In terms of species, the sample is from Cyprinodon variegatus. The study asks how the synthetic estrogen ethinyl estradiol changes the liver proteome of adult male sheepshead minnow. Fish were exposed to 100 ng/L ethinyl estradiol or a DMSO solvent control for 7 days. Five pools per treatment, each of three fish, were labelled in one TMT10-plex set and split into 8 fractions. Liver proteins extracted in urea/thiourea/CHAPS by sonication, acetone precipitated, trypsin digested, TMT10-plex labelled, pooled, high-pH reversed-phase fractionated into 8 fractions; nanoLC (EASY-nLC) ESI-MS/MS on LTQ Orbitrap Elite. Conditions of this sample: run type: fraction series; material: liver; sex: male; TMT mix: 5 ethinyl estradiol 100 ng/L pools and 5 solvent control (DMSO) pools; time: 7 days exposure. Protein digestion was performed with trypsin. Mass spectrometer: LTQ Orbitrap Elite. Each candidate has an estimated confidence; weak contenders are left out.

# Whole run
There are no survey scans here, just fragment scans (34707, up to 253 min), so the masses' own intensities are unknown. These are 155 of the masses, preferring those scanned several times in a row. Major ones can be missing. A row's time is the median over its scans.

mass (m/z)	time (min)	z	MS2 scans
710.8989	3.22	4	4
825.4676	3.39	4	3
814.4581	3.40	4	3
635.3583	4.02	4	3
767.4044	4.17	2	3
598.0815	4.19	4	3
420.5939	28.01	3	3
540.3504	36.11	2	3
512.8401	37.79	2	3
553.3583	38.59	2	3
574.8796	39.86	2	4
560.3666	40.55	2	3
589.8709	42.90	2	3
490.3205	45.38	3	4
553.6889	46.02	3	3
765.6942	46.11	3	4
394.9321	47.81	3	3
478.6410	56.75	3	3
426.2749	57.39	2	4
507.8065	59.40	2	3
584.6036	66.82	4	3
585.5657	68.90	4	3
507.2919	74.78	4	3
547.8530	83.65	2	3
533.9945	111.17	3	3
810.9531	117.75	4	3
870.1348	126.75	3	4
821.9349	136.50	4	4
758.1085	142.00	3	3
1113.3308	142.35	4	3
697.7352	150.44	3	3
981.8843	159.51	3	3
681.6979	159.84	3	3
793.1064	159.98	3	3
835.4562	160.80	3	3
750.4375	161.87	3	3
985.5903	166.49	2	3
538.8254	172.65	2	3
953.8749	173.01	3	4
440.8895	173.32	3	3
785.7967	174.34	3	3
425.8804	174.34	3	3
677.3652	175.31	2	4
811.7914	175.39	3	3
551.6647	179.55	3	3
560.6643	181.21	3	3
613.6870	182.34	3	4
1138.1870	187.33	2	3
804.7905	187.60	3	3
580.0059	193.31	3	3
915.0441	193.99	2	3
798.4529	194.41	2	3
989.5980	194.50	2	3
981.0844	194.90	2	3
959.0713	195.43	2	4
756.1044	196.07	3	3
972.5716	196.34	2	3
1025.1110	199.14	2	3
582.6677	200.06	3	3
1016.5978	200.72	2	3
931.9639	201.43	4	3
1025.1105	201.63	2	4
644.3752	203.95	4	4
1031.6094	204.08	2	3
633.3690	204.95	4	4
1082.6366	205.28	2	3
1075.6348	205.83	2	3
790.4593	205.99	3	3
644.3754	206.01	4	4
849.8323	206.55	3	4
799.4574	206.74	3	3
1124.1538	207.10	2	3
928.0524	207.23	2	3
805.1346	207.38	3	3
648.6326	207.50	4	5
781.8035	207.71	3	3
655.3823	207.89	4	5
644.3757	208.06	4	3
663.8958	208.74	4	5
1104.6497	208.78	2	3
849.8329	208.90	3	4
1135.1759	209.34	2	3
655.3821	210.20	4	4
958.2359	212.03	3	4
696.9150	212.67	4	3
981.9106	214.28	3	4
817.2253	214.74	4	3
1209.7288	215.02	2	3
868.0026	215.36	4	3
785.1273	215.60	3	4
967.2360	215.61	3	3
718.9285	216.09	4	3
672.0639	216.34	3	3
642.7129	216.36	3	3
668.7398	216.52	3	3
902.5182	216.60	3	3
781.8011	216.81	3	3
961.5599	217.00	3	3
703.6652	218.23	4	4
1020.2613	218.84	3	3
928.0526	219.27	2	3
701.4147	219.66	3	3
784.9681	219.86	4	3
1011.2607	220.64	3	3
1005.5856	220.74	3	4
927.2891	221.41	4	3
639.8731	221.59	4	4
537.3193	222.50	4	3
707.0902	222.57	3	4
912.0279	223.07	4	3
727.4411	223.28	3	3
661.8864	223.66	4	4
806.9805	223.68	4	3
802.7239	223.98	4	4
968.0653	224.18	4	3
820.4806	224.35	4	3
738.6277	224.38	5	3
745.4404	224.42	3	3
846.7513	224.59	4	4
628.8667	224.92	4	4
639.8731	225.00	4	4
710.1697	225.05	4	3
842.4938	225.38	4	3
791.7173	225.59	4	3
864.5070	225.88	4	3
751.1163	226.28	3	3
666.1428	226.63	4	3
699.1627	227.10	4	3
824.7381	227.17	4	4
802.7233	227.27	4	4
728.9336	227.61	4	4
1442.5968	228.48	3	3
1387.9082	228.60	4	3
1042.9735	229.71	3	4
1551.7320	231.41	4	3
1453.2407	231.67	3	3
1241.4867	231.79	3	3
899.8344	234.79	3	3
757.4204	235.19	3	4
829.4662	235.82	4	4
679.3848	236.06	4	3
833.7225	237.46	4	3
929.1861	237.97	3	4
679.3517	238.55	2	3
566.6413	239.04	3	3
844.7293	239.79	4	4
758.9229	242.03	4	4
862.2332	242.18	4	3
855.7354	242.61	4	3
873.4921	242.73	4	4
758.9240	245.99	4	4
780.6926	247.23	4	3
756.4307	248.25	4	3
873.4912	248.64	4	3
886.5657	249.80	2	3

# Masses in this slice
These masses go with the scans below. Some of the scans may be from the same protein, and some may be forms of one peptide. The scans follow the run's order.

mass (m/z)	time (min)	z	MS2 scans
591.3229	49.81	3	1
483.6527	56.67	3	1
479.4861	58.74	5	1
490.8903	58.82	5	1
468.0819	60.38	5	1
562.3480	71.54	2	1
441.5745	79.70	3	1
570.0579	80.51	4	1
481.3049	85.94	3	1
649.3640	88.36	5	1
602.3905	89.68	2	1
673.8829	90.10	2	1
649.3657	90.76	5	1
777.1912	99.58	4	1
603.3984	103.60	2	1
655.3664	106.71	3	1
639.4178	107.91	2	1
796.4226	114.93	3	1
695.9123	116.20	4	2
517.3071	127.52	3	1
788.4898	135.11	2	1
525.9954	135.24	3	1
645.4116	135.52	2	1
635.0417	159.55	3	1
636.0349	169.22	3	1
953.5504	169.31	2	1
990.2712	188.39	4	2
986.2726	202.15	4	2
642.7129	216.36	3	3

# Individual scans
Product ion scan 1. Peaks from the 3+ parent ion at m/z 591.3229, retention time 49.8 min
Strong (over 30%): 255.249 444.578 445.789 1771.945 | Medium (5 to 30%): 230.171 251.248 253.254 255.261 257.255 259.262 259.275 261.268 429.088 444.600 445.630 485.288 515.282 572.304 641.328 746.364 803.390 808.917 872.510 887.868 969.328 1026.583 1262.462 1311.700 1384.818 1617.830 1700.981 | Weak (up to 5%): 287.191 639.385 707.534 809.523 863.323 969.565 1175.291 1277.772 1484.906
Fragment matches: 1771.945 (p) | 230.171 (intact tag) | 803.390 (b7) | 572.304 (b4) | 515.282 (b3) | 1026.583 (y8) | 746.364 (b6) | 872.510 (y6) | 485.288 (y7++) | 641.328 (b5-H2O) | 287.191 (b1) | 969.565 (y7)
Proposed peptides:
1. [TMT6plex]-GPMGSSGPP[Oxidation]GK[TMT6plex]P[Oxidation]GR [0.35]
2. none of these [0.65]

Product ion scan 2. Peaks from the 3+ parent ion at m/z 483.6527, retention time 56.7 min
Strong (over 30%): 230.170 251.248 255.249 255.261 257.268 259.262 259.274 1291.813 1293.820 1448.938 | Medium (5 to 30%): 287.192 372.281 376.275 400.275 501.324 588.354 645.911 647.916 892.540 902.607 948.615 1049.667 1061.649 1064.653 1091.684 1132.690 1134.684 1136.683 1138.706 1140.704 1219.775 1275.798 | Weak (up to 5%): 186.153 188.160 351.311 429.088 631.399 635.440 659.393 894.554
Fragment matches: 1448.938 (p) | 230.170 (intact tag) | 1049.667 (y6) | 376.275 (y1) | 287.192 (b1) | 948.615 (y5) | 400.275 (b2) | 372.281 (a2) | 588.354 (b4) | 501.324 (b3) | 659.393 (b5) | 631.399 (a5)
Proposed peptides:
1. [TMT6plex]-GLTSAGK[TMT6plex]K[TMT6plex] [0.90]

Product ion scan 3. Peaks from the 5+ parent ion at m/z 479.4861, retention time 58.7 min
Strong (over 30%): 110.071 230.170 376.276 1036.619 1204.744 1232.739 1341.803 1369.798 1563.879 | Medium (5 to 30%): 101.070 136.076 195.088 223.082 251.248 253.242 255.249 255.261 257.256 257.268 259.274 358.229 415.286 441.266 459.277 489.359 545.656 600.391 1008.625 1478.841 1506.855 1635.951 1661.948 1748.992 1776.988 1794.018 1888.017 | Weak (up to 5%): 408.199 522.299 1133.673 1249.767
Fragment matches: 376.276 (y1) | 1369.798 (b9) | 1232.739 (b8) | 1036.619 (b6) | 1341.803 (a9) | 1204.744 (a8) | 110.071 (Imm-H) | 1563.879 (b11) | 230.170 (intact tag) | 1776.988 (b13) | 136.076 (Imm-Y) | 459.277 (b3) | 1008.625 (a6) | 489.359 (y2) | 1506.855 (b10) | 358.229 (b2) | 195.088 (int. HG) | 415.286 (int. GK[TMT6plex]) | 1888.017 (b14-NH3) | 441.266 (b3-H2O) | 600.391 (y3-NH3) | 101.070 (Imm-Q) | 1748.992 (a13) | 1133.673 (b7) | 408.199 (int. HGVN)
Proposed peptides:
1. [TMT6plex]-GATYGK[TMT6plex]PVHHGVNQLK[TMT6plex] [0.99]

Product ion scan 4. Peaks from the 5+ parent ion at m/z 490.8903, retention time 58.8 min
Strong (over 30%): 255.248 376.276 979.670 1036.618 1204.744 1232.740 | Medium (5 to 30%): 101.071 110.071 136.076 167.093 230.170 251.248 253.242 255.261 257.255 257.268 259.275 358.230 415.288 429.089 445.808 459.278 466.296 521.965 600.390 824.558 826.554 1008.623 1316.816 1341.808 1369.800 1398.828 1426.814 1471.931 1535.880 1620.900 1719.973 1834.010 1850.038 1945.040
Against scan 3, this peptide measures about 57.02 Da heavier. Shared peaks include scan 3's b2, b3, b6, b8, b9 and y1. Shifted by that mass: that scan's b11 to 1620.900, b13 to 1834.010.
Fragment matches: 376.276 (y1) | 1036.618 (b6) | 1232.740 (b8) | 1204.744 (a8) | 1620.900 (b11) | 230.170 (intact tag) | 1369.800 (b9) | 136.076 (Imm-Y) | 459.278 (b3) | 1834.010 (b13) | 1008.623 (a6) | 1945.040 (b14-NH3) | 1719.973 (b12) | 1341.808 (a9) | 110.071 (Imm-H) | 600.390 (y3-NH3) | 101.071 (Imm-Q) | 358.230 (b2) | 521.965 (b10+++)
Proposed peptides:
1. [TMT6plex]-GATYGK[TMT6plex]PVHH[Carbamidomethyl]GVNQLK[TMT6plex] [0.50]
2. [TMT6plex]-GATYGK[TMT6plex]PVH[Carbamidomethyl]HGVNQLK[TMT6plex] [0.20]
3. none of these [0.30]
The site of the modification is ambiguous.

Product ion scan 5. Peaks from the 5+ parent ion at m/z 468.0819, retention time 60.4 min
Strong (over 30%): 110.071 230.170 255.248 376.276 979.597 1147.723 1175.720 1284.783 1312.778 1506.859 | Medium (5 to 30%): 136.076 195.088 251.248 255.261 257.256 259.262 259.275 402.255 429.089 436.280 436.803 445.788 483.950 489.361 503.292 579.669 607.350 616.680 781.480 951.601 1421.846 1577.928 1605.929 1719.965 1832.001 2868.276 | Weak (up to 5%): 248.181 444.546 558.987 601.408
Compared with scan 3, this peptide measures about 57.02 Da lighter. Shared peaks include that scan's y1 and y2. Moved by the same mass: that scan's b3 to 402.255 (b2 here), b6 to 979.597 (b5 here), b8 to 1175.720 (b7 here), b9 to 1312.778 (b8 here), b11 to 1506.859 (b10 here).
Fragment matches: 1312.778 (b8) | 376.276 (y1) | 1506.859 (b10) | 979.597 (b5) | 1175.720 (b7) | 110.071 (Imm-H) | 230.170 (intact tag) | 1284.783 (a8) | 1147.723 (a7) | 1719.965 (b12) | 1577.928 (a11) | 489.361 (y2) | 136.076 (Imm-Y) | 402.255 (b2) | 951.601 (a5) | 1605.929 (b11) | 195.088 (int. HG) | 483.950 (b9+++) | 616.680 (b13+++)
Proposed peptides:
1. [TMT6plex]-ATYGK[TMT6plex]PVHHGVNQLK[TMT6plex] [0.99]

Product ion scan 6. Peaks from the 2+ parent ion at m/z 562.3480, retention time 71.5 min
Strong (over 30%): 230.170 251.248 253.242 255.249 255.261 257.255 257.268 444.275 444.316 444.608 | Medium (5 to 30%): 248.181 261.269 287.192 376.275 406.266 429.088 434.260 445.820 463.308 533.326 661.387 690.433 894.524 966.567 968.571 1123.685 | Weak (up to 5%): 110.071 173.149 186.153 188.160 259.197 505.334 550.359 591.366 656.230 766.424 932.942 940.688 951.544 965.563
Fragment matches: no assignments
Proposed peptides: unidentified

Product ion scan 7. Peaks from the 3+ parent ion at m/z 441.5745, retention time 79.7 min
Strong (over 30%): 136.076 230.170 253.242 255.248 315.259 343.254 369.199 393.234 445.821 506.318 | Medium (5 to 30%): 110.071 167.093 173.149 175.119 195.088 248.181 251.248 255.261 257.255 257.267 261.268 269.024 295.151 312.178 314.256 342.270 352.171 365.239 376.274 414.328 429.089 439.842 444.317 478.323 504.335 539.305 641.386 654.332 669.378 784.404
Fragment matches: 230.170 (intact tag) | 136.076 (Imm-Y) | 393.234 (b1) | 506.318 (b2) | 369.199 (y3) | 365.239 (a1) | 175.119 (y1) | 110.071 (Imm-H) | 539.305 (y5) | 195.088 (int. GH) | 654.332 (y6) | 478.323 (a2) | 167.093 (int. GH-CO) | 352.171 (y3-NH3) | 784.404 (b4) | 669.378 (b3) | 295.151 (y2-NH3) | 312.178 (y2) | 641.386 (a3)
Proposed peptides:
1. [TMT6plex]-YLYDGIGHR [0.99]

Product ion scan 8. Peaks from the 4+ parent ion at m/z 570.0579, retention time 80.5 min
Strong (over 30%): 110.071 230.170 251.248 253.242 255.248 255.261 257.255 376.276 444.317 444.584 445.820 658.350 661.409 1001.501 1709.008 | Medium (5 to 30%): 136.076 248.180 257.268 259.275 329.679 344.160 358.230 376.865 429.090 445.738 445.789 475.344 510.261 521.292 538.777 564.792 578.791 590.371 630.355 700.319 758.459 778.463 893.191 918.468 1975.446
Fragment matches: 110.071 (Imm-H) | 230.170 (intact tag) | 658.350 (b4) | 1001.501 (b7-H2O) | 661.409 (y4) | 376.276 (y1) | 521.292 (b3) | 475.344 (y2) | 136.076 (Imm-Y) | 758.459 (y5) | 590.371 (y3) | 329.679 (b4++) | 510.261 (b7++) | 918.468 (b6) | 358.230 (b2) | 578.791 (b8++) | 630.355 (a4)
Proposed peptides:
1. [TMT6plex]-GAYHPYTHVYTPADVK[TMT6plex] [0.99]

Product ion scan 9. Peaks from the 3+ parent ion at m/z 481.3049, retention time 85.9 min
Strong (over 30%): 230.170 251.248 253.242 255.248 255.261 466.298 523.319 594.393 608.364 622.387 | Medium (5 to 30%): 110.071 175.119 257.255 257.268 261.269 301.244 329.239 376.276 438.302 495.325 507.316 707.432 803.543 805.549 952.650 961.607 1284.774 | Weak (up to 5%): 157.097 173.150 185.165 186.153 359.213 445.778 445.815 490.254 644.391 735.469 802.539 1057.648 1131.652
Fragment matches: 523.319 (b3) | 594.393 (a4) | 466.298 (b2) | 622.387 (b4) | 230.170 (intact tag) | 608.364 (y3) | 438.302 (a2) | 376.276 (y1) | 507.316 (y2) | 329.239 (b1) | 707.432 (y4) | 495.325 (a3) | 301.244 (a1) | 110.071 (Imm-H) | 735.469 (b5) | 157.097 (int. GV)
Proposed peptides:
1. [TMT6plex]-VHGVIVTMK[TMT6plex] [0.99]

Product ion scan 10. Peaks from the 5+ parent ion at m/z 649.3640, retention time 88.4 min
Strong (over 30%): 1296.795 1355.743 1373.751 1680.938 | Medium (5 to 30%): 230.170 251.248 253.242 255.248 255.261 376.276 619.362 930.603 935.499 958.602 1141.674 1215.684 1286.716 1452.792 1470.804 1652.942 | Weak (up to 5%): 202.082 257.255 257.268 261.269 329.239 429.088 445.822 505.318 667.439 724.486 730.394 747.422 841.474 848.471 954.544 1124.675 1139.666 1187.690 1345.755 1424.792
Fragment matches: 1355.743 (b8-H2O) | 1373.751 (b8) | 1680.938 (b11) | 1470.804 (b9) | 958.602 (b4) | 1452.792 (b9-H2O) | 1652.942 (a11) | 230.170 (intact tag) | 1286.716 (b7) | 376.276 (y1) | 619.362 (y3) | 1215.684 (b6) | 935.499 (y6) | 930.603 (a4) | 505.318 (y2) | 1345.755 (a8) | 1187.690 (a6) | 730.394 (y4-NH3) | 747.422 (y4) | 848.471 (y5) | 724.486 (b2) | 202.082 (int. SGG)
Proposed peptides:
1. [TMT6plex]-HK[TMT6plex]PHPC[Carbamidomethyl]ASPPLLSGGLTVSTQNEK[TMT6plex] [0.99]

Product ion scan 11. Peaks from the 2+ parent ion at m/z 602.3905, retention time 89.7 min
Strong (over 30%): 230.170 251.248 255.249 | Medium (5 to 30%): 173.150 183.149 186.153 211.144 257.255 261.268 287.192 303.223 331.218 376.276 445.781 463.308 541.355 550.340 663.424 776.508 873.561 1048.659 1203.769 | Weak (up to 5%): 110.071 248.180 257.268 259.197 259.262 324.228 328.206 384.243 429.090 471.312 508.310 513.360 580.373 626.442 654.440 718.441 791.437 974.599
Fragment matches: 230.170 (intact tag) | 873.561 (y6) | 303.223 (a1) | 331.218 (b1) | 550.340 (y3) | 663.424 (y4) | 1203.769 (p) | 376.276 (y1) | 463.308 (y2) | 776.508 (y5) | 541.355 (b3) | 654.440 (b4) | 513.360 (a3) | 324.228 (int. PLL) | 626.442 (a4)
Proposed peptides:
1. [TMT6plex]-TPLLSSK[TMT6plex] [0.99]

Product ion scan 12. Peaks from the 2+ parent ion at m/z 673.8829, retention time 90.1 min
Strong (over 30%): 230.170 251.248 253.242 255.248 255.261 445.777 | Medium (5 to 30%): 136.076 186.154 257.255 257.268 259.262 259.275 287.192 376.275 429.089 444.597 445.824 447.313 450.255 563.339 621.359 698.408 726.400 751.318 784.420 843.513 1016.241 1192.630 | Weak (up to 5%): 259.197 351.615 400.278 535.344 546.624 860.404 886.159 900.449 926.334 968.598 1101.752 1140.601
Fragment matches: no assignments
Proposed peptides: no peptide assigned

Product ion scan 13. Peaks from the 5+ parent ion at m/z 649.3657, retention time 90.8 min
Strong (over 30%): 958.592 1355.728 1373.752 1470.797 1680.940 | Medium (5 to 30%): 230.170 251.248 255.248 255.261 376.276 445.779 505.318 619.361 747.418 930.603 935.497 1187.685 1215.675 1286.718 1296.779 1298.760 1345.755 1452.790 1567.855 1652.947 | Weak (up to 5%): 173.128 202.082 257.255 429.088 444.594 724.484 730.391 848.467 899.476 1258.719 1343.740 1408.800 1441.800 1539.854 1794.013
Same precursor as scan 10, but 2 min later. Recurring here: scan 10's b9, b11, y1, y2, y3, y4, y5 and y6.
Fragment matches: 1355.728 (b8-H2O) | 1680.940 (b11) | 1373.752 (b8) | 958.592 (b4) | 1470.797 (b9) | 1452.790 (b9-H2O) | 619.361 (y3) | 1652.947 (a11) | 376.276 (y1) | 1286.718 (b7) | 1215.675 (b6) | 935.497 (y6) | 230.170 (intact tag) | 930.603 (a4) | 1187.685 (a6) | 747.418 (y4) | 1345.755 (a8) | 505.318 (y2) | 1567.855 (b10) | 1258.719 (a7) | 1794.013 (b12) | 848.467 (y5) | 202.082 (int. SGG) | 730.391 (y4-NH3) | 724.484 (b2) | 1539.854 (a10)
Proposed peptides:
1. [TMT6plex]-HK[TMT6plex]PHPC[Carbamidomethyl]ASPPLLSGGLTVSTQNEK[TMT6plex] [0.99]

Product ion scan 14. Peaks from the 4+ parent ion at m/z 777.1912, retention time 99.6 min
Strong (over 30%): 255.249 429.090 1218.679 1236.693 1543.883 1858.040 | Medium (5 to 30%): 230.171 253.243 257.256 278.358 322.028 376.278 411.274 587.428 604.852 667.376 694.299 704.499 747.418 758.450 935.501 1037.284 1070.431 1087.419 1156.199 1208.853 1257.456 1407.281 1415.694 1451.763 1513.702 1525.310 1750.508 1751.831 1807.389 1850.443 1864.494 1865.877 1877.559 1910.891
Compared with scan 10, the neutral mass is about 137.05 Da lighter. The peaks in common include that scan's y1, y4 and y6. Moved by the same mass: that scan's b2 to 587.428 (b1 here), b8 to 1236.693 (b7 here), b11 to 1543.883 (b10 here).
Fragment matches: 1236.693 (b7) | 1543.883 (b10) | 1218.679 (b7-H2O) | 1858.040 (b14) | 935.501 (y6) | 230.171 (intact tag) | 411.274 (b3++) | 587.428 (b1) | 667.376 (b8++) | 747.418 (y4) | 376.278 (y1)
Proposed peptides:
1. [TMT6plex]-K[TMT6plex]PHPC[Carbamidomethyl]ASPPLLSGGLTVSTQNEK[TMT6plex] [0.90]

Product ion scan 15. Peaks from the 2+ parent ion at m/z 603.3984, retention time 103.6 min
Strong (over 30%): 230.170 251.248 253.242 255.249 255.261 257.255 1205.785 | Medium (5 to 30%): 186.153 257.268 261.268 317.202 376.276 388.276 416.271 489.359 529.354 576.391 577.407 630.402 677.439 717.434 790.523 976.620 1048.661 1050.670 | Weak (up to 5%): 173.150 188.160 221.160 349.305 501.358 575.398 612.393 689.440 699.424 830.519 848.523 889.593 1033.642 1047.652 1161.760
Fragment matches: 230.170 (intact tag) | 1205.785 (p) | 317.202 (b1) | 416.271 (b2) | 376.276 (y1) | 529.354 (b3) | 677.439 (y4) | 630.402 (b4) | 717.434 (b5) | 388.276 (a2) | 576.391 (y3) | 790.523 (y5) | 489.359 (y2) | 699.424 (b5-H2O) | 501.358 (a3) | 612.393 (b4-H2O) | 689.440 (a5) | 830.519 (b6) | 889.593 (y6)
Proposed peptides:
1. [TMT6plex]-SVLTSLK[TMT6plex] [0.98]

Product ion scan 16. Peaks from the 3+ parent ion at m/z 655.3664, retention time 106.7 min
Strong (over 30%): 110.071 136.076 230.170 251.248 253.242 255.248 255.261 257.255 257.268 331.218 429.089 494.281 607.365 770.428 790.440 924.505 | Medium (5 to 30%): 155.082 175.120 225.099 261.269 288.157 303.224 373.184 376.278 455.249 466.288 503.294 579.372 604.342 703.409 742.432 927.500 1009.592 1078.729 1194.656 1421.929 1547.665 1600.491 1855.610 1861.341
Fragment matches: 607.365 (b3) | 110.071 (Imm-H) | 494.281 (b2) | 790.440 (y8) | 230.170 (intact tag) | 770.428 (b4) | 924.505 (b6) | 136.076 (Imm-Y) | 331.218 (b1) | 703.409 (y7) | 579.372 (a3) | 927.500 (y9) | 155.082 (int. PG) | 466.288 (a2) | 742.432 (a4) | 1194.656 (y12) | 604.342 (y6) | 303.224 (a1) | 175.120 (y1) | 225.099 (int. HS) | 503.294 (y5) | 373.184 (y4-NH3) | 455.249 (y9-H2O++) | 288.157 (int. SVT)
Proposed peptides:
1. [TMT6plex]-TYIYPGIHSVTIGGTR [0.99]

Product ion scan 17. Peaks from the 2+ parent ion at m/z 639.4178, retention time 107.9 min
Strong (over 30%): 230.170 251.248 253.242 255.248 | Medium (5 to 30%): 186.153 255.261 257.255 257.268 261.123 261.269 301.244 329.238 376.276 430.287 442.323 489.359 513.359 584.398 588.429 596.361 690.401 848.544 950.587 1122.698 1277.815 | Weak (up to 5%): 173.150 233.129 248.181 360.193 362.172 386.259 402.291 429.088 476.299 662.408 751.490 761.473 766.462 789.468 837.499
Fragment matches: 230.170 (intact tag) | 329.238 (b1) | 301.244 (a1) | 848.544 (y5) | 376.276 (y1) | 430.287 (b2) | 1277.815 (p) | 489.359 (y2) | 690.401 (b4) | 588.429 (y3) | 662.408 (a4) | 789.468 (b5) | 360.193 (int. PYV) | 402.291 (a2) | 761.473 (a5) | 751.490 (y4) | 362.172 (int. TPY)
Proposed peptides:
1. [TMT6plex]-VTPYVLK[TMT6plex] [0.99]

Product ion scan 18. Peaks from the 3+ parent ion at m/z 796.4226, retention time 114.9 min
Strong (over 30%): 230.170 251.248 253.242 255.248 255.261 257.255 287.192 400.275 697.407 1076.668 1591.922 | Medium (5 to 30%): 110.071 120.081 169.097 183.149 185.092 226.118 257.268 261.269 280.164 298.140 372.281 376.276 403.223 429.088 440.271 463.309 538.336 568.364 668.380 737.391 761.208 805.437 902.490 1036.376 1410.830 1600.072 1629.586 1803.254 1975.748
Fragment matches: 697.407 (b5) | 230.170 (intact tag) | 400.275 (b2) | 287.192 (b1) | 372.281 (a2) | 902.490 (y5) | 668.380 (y3) | 568.364 (b4) | 376.276 (y1) | 110.071 (Imm-H) | 120.081 (Imm-F) | 805.437 (y4) | 298.140 (int. PAE) | 403.223 (y4++)
Proposed peptides:
1. [TMT6plex]-GIPAEPLSPSFC[Carbamidomethyl]PHEYK[TMT6plex] [0.99]

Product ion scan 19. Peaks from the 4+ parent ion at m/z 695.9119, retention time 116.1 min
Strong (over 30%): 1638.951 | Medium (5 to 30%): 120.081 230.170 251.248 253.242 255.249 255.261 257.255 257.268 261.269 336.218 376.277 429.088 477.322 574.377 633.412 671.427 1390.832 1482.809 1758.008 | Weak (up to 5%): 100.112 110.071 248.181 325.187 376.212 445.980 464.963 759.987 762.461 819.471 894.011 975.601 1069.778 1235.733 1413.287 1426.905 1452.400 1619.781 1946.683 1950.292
Fragment matches: 1638.951 (b8) | 230.170 (intact tag) | 574.377 (y3) | 376.277 (y1) | 671.427 (y4) | 477.322 (y2) | 336.218 (y4++) | 120.081 (Imm-F) | 762.461 (b7++) | 325.187 (int. PLN) | 464.963 (b6+++)
Proposed peptides:
1. [TMT6plex]-K[TMT6plex]K[TMT6plex]EGYVMDFPLNPPTK[TMT6plex] [0.90]

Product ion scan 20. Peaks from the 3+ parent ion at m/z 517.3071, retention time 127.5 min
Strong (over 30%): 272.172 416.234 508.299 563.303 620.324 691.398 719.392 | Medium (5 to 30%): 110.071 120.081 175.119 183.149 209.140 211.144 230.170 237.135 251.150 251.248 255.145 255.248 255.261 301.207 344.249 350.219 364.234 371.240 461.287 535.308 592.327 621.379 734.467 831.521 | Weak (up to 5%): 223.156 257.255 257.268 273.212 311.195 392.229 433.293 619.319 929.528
Fragment matches: no assignments
Proposed peptides: unassigned

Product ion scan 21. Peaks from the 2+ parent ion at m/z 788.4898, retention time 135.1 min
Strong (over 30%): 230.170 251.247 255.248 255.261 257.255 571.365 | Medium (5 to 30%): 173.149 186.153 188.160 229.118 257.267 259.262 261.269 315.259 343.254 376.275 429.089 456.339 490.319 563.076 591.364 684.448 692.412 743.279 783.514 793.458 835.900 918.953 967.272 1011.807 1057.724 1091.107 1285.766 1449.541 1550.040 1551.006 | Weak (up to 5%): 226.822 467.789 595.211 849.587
Fragment matches: 230.170 (intact tag) | 571.365 (b3) | 343.254 (b1) | 315.259 (a1) | 684.448 (b4) | 456.339 (b2) | 376.275 (y1) | 793.458 (y5) | 490.319 (y2) | 783.514 (b5) | 591.364 (y3) | 692.412 (y4)
Proposed peptides:
1. [TMT6plex]-LLDIVTTTNK[TMT6plex] [0.99]

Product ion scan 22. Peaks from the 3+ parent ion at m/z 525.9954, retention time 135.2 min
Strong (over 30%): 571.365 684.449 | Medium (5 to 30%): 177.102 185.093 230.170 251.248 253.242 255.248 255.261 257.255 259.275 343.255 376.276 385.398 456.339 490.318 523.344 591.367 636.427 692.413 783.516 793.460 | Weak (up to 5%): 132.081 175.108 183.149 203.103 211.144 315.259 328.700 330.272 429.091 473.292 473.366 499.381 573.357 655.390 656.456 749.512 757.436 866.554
The same neutral mass as scan 21, at another charge and at about the same time. Recurring here: scan 21's b3, b4, b5, y1, y2, y3, y4 and y5.
Fragment matches: 571.365 (b3) | 684.449 (b4) | 230.170 (intact tag) | 490.318 (y2) | 591.367 (y3) | 376.276 (y1) | 343.255 (b1) | 692.413 (y4) | 783.516 (b5) | 456.339 (b2) | 185.093 (int. TT-H2O) | 793.460 (y5) | 656.456 (a4) | 175.108 (int. TT-CO) | 315.259 (a1) | 866.554 (b6-H2O) | 473.292 (y2-NH3) | 203.103 (int. TT) | 573.357 (y3-H2O)
Proposed peptides:
1. [TMT6plex]-LLDIVTTTNK[TMT6plex] [0.99]

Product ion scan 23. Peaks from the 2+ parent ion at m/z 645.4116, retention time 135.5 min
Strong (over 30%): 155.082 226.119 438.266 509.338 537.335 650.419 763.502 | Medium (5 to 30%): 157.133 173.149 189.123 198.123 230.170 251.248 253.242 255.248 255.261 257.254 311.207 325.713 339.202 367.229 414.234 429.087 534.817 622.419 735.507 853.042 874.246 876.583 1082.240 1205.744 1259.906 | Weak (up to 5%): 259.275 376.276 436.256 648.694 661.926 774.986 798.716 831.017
Fragment matches: 650.419 (b4) | 537.335 (b3) | 226.119 (int. PGA) | 438.266 (b2) | 155.082 (int. PG) | 763.502 (b5) | 509.338 (a3) | 230.170 (intact tag) | 367.229 (b1) | 414.234 (y5) | 876.583 (b6) | 339.202 (int. LPGA) | 189.123 (y2) | 735.507 (a5) | 622.419 (a4)
Proposed peptides:
1. [TMT6plex]-HAVLLLPGALG [0.99]

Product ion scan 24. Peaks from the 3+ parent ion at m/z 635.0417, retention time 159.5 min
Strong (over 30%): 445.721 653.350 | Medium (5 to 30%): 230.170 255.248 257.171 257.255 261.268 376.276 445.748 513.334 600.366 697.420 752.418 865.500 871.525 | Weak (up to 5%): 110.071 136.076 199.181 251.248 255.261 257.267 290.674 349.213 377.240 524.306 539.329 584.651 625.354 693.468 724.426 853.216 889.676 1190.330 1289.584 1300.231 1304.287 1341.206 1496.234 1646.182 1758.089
Fragment matches: 653.350 (b3) | 752.418 (b4) | 376.276 (y1) | 697.420 (y4) | 865.500 (b5) | 600.366 (y3) | 257.171 (y2++) | 230.170 (intact tag) | 513.334 (y2) | 724.426 (a4) | 524.306 (b2) | 110.071 (Imm-H) | 349.213 (y4++) | 625.354 (a3) | 377.240 (b1)
Proposed peptides:
1. [TMT6plex]-FFEVILIDPSHK[TMT6plex] [0.99]

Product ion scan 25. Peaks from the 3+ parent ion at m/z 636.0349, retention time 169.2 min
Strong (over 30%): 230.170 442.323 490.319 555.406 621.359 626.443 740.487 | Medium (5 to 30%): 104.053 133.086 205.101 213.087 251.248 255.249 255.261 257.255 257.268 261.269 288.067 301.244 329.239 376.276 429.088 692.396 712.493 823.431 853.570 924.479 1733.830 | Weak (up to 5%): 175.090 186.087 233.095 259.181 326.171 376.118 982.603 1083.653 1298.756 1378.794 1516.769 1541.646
Fragment matches: 740.487 (b5) | 626.443 (b4) | 555.406 (b3) | 442.323 (b2) | 230.170 (intact tag) | 490.319 (y2) | 621.359 (y3) | 692.396 (y4) | 329.239 (b1) | 376.276 (y1) | 104.053 (Imm-M) | 301.244 (a1) | 712.493 (a5) | 853.570 (b6) | 823.431 (y5) | 924.479 (y6) | 205.101 (int. TM-CO) | 1083.653 (b8) | 186.087 (int. AN) | 233.095 (int. TM)
Proposed peptides:
1. [TMT6plex]-VILANLETMAMNK[TMT6plex] [0.99]

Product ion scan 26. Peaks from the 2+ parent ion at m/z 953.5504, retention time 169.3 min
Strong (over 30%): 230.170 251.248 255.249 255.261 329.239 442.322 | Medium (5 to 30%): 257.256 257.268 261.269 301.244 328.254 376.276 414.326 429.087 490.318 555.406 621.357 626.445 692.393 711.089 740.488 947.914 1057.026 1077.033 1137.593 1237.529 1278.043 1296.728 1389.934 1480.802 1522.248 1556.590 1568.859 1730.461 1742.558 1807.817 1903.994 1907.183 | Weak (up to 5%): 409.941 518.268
Same neutral mass as scan 25, in a different charge state and at about the same time. The peaks in common include that scan's b2, b3, b4, b5, y1, y2, y3 and y4.
Fragment matches: 230.170 (intact tag) | 329.239 (b1) | 442.322 (b2) | 301.244 (a1) | 555.406 (b3) | 740.488 (b5) | 626.445 (b4) | 692.393 (y4) | 376.276 (y1) | 621.357 (y3) | 490.318 (y2) | 414.326 (a2)
Proposed peptides:
1. [TMT6plex]-VILANLETMAMNK[TMT6plex] [0.99]

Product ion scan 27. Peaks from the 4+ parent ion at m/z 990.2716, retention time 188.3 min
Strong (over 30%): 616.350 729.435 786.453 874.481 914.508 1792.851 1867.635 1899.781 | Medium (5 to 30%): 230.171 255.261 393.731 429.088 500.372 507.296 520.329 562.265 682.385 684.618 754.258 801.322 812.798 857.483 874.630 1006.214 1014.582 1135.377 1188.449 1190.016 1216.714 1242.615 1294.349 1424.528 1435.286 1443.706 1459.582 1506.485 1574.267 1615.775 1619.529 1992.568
Fragment matches: 874.481 (y6) | 914.508 (b7) | 729.435 (b5) | 786.453 (b6) | 616.350 (b4) | 1792.851 (y14) | 520.329 (y3) | 1242.615 (y22-H2O++) | 230.171 (intact tag)
Proposed peptides:
1. [TMT6plex]-DASLLGQVVLGSSSGPGQGLLVNSWM[Oxidation]GDIPEQSGK[TMT6plex] [0.60]
2. none of these [0.40]

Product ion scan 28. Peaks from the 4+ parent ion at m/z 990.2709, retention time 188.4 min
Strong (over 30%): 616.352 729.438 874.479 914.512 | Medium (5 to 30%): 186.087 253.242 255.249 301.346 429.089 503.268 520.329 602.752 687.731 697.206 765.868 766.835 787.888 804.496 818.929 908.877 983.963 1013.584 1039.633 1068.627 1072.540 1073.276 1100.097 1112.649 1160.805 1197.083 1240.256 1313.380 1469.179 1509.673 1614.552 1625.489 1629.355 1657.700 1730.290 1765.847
Fragment matches: 874.479 (y6) | 729.438 (b5) | 914.512 (b7) | 616.352 (b4) | 1013.584 (b8) | 503.268 (b3) | 1112.649 (b9) | 520.329 (y3) | 186.087 (int. GQ)
Proposed peptides:
1. [TMT6plex]-DASLLGQVVLGSSSGPGQGLLVNSWM[Oxidation]GDIPEQSGK[TMT6plex] [0.60]
2. none of these [0.40]

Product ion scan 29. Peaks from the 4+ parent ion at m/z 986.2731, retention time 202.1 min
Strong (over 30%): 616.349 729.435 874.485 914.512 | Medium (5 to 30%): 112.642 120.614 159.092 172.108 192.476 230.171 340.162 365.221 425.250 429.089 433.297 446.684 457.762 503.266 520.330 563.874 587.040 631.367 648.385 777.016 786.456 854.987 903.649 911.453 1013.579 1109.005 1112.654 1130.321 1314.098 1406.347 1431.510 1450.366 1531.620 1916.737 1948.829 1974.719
Fragment matches: 874.485 (y6) | 914.512 (b7) | 616.349 (b4) | 729.435 (b5) | 1013.579 (b8) | 230.171 (intact tag) | 648.385 (y4) | 520.330 (y3) | 503.266 (b3) | 433.297 (y2) | 1112.654 (b9) | 340.162 (int. GPGQ) | 159.092 (Imm-W) | 631.367 (y4-NH3) | 786.456 (b6)
Proposed peptides:
1. [TMT6plex]-DASLLGQVVLGSSSGPGQGLLVNSWMGDIPEQSGK[TMT6plex] [0.90]

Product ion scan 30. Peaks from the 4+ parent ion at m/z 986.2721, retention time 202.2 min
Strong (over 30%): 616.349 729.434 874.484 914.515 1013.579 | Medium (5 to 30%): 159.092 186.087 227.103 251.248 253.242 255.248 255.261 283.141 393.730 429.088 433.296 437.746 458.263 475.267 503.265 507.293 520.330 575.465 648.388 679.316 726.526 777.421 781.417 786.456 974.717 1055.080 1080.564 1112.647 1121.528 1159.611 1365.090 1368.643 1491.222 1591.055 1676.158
The same precursor as scan 29 and at about the same time. The peaks in common include that scan's b6, b7, b8, b9, y2, y3, y4 and y6.
Fragment matches: 874.484 (y6) | 914.515 (b7) | 729.434 (b5) | 616.349 (b4) | 1013.579 (b8) | 1159.611 (y9) | 159.092 (Imm-W) | 786.456 (b6) | 648.388 (y4) | 520.330 (y3) | 1112.647 (b9) | 433.296 (y2) | 437.746 (y6++) | 283.141 (int. PGQ) | 186.087 (int. GQ) | 503.265 (b3) | 227.103 (int. PE) | 777.421 (y5) | 475.267 (a3)
Proposed peptides:
1. [TMT6plex]-DASLLGQVVLGSSSGPGQGLLVNSWMGDIPEQSGK[TMT6plex] [0.90]

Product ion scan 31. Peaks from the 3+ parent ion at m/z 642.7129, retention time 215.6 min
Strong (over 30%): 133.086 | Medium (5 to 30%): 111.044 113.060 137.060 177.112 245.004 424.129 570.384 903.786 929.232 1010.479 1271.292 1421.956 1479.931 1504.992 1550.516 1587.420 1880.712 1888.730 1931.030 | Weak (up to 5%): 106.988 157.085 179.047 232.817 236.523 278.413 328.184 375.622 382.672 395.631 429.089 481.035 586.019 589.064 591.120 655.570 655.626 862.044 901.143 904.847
Fragment matches: no assignments
Proposed peptides: none found

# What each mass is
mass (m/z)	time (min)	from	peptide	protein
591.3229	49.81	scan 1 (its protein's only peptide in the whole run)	[TMT6plex]-GPMGSSGPP[Oxidation]GK[TMT6plex]P[Oxidation]GR (only a guess)	Fibrillar collagen NC1 domain-containing protein (A0A3Q2E5Y8), if the peptide is right (rests on one peptide)
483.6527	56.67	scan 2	[TMT6plex]-GLTSAGK[TMT6plex]K[TMT6plex]	Ribosomal protein L15 (A0A3Q2CWI5)
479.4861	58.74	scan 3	[TMT6plex]-GATYGK[TMT6plex]PVHHGVNQLK[TMT6plex]	Ribosomal protein L15 (A0A3Q2CWI5)
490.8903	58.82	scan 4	[TMT6plex]-GATYGK[TMT6plex]PVHH[Carbamidomethyl]GVNQLK[TMT6plex] (uncertain)	Ribosomal protein L15 (A0A3Q2CWI5), if the peptide is right
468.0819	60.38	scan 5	[TMT6plex]-ATYGK[TMT6plex]PVHHGVNQLK[TMT6plex]	Ribosomal protein L15 (A0A3Q2CWI5)
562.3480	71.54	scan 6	unlabelled	-
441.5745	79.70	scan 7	[TMT6plex]-YLYDGIGHR	Ependymin-like (A0A3Q2CNJ9)
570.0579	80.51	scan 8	[TMT6plex]-GAYHPYTHVYTPADVK[TMT6plex]	Beta-hexosaminidase (A0A3Q2CRX3)
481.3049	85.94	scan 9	[TMT6plex]-VHGVIVTMK[TMT6plex]	Phenazine biosynthesis like protein domain containing (A0A3Q2CSM0)
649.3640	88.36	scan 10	[TMT6plex]-HK[TMT6plex]PHPC[Carbamidomethyl]ASPPLLSGGLTVSTQNEK[TMT6plex]	Ependymin-like (A0A3Q2CNJ9)
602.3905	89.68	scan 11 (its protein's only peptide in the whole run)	[TMT6plex]-TPLLSSK[TMT6plex]	Somatostatin 1, tandem duplicate 1 (A0A3Q2DKV8) (rests on one peptide)
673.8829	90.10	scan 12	unlabelled	-
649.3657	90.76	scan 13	[TMT6plex]-HK[TMT6plex]PHPC[Carbamidomethyl]ASPPLLSGGLTVSTQNEK[TMT6plex]	Ependymin-like (A0A3Q2CNJ9)
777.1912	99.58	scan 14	[TMT6plex]-K[TMT6plex]PHPC[Carbamidomethyl]ASPPLLSGGLTVSTQNEK[TMT6plex]	Ependymin-like (A0A3Q2CNJ9)
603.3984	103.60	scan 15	[TMT6plex]-SVLTSLK[TMT6plex]	Phenazine biosynthesis like protein domain containing (A0A3Q2CSM0)
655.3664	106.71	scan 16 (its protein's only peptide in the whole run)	[TMT6plex]-TYIYPGIHSVTIGGTR	D-aspartate oxidase (A0A3Q2CRV0) (rests on one peptide)
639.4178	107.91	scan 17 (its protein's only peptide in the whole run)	[TMT6plex]-VTPYVLK[TMT6plex]	Translocase of outer mitochondrial membrane 5 homolog (yeast) (A0A3Q2CVK4) (rests on one peptide)
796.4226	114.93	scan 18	[TMT6plex]-GIPAEPLSPSFC[Carbamidomethyl]PHEYK[TMT6plex]	Beta-hexosaminidase (A0A3Q2CRX3)
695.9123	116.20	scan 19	[TMT6plex]-K[TMT6plex]K[TMT6plex]EGYVMDFPLNPPTK[TMT6plex]	Phenazine biosynthesis like protein domain containing (A0A3Q2CSM0)
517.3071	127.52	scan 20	unlabelled	-
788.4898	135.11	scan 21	[TMT6plex]-LLDIVTTTNK[TMT6plex]	Beta-hexosaminidase (A0A3Q2CRX3)
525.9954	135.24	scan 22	[TMT6plex]-LLDIVTTTNK[TMT6plex]	Beta-hexosaminidase (A0A3Q2CRX3)
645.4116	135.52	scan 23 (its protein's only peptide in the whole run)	[TMT6plex]-HAVLLLPGALG	BPHL (rests on one peptide)
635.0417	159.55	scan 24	[TMT6plex]-FFEVILIDPSHK[TMT6plex]	Ribosomal protein L15 (A0A3Q2CWI5)
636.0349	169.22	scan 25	[TMT6plex]-VILANLETMAMNK[TMT6plex]	Beta-hexosaminidase (A0A3Q2CRX3)
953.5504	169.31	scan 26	[TMT6plex]-VILANLETMAMNK[TMT6plex]	Beta-hexosaminidase (A0A3Q2CRX3)
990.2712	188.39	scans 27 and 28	[TMT6plex]-DASLLGQVVLGSSSGPGQGLLVNSWM[Oxidation]GDIPEQSGK[TMT6plex] (uncertain)	Ependymin-like (A0A3Q2CNJ9), if the peptide is right
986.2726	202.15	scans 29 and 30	[TMT6plex]-DASLLGQVVLGSSSGPGQGLLVNSWMGDIPEQSGK[TMT6plex]	Ependymin-like (A0A3Q2CNJ9)
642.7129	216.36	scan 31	unlabelled	-

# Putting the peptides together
- Scans 2, 3, 5 and 24: 4 peptides of Ribosomal protein L15 (A0A3Q2CWI5). These scans cover residues 78-93, 129-140 and 163-170 of its 204 residues. Scan 4 may belong here too.
- Scans 7, 10, 13, 14, 29 and 30: 4 peptides of Ependymin-like (A0A3Q2CNJ9). These scans cover residues 17-40, 47-55 and 109-143 of its 214 residues. Scans 27 and 28 may belong here too.
- Scans 8, 18, 21, 22, 25 and 26: 4 peptides of Beta-hexosaminidase (A0A3Q2CRX3). These scans cover residues 203-215, 243-258, 377-386 and 528-544 of its 546 residues.
- Scans 9, 15 and 19: 3 peptides of Phenazine biosynthesis like protein domain containing (A0A3Q2CSM0). These scans cover residues 115-130, 172-178 and 193-201 of its 287 residues.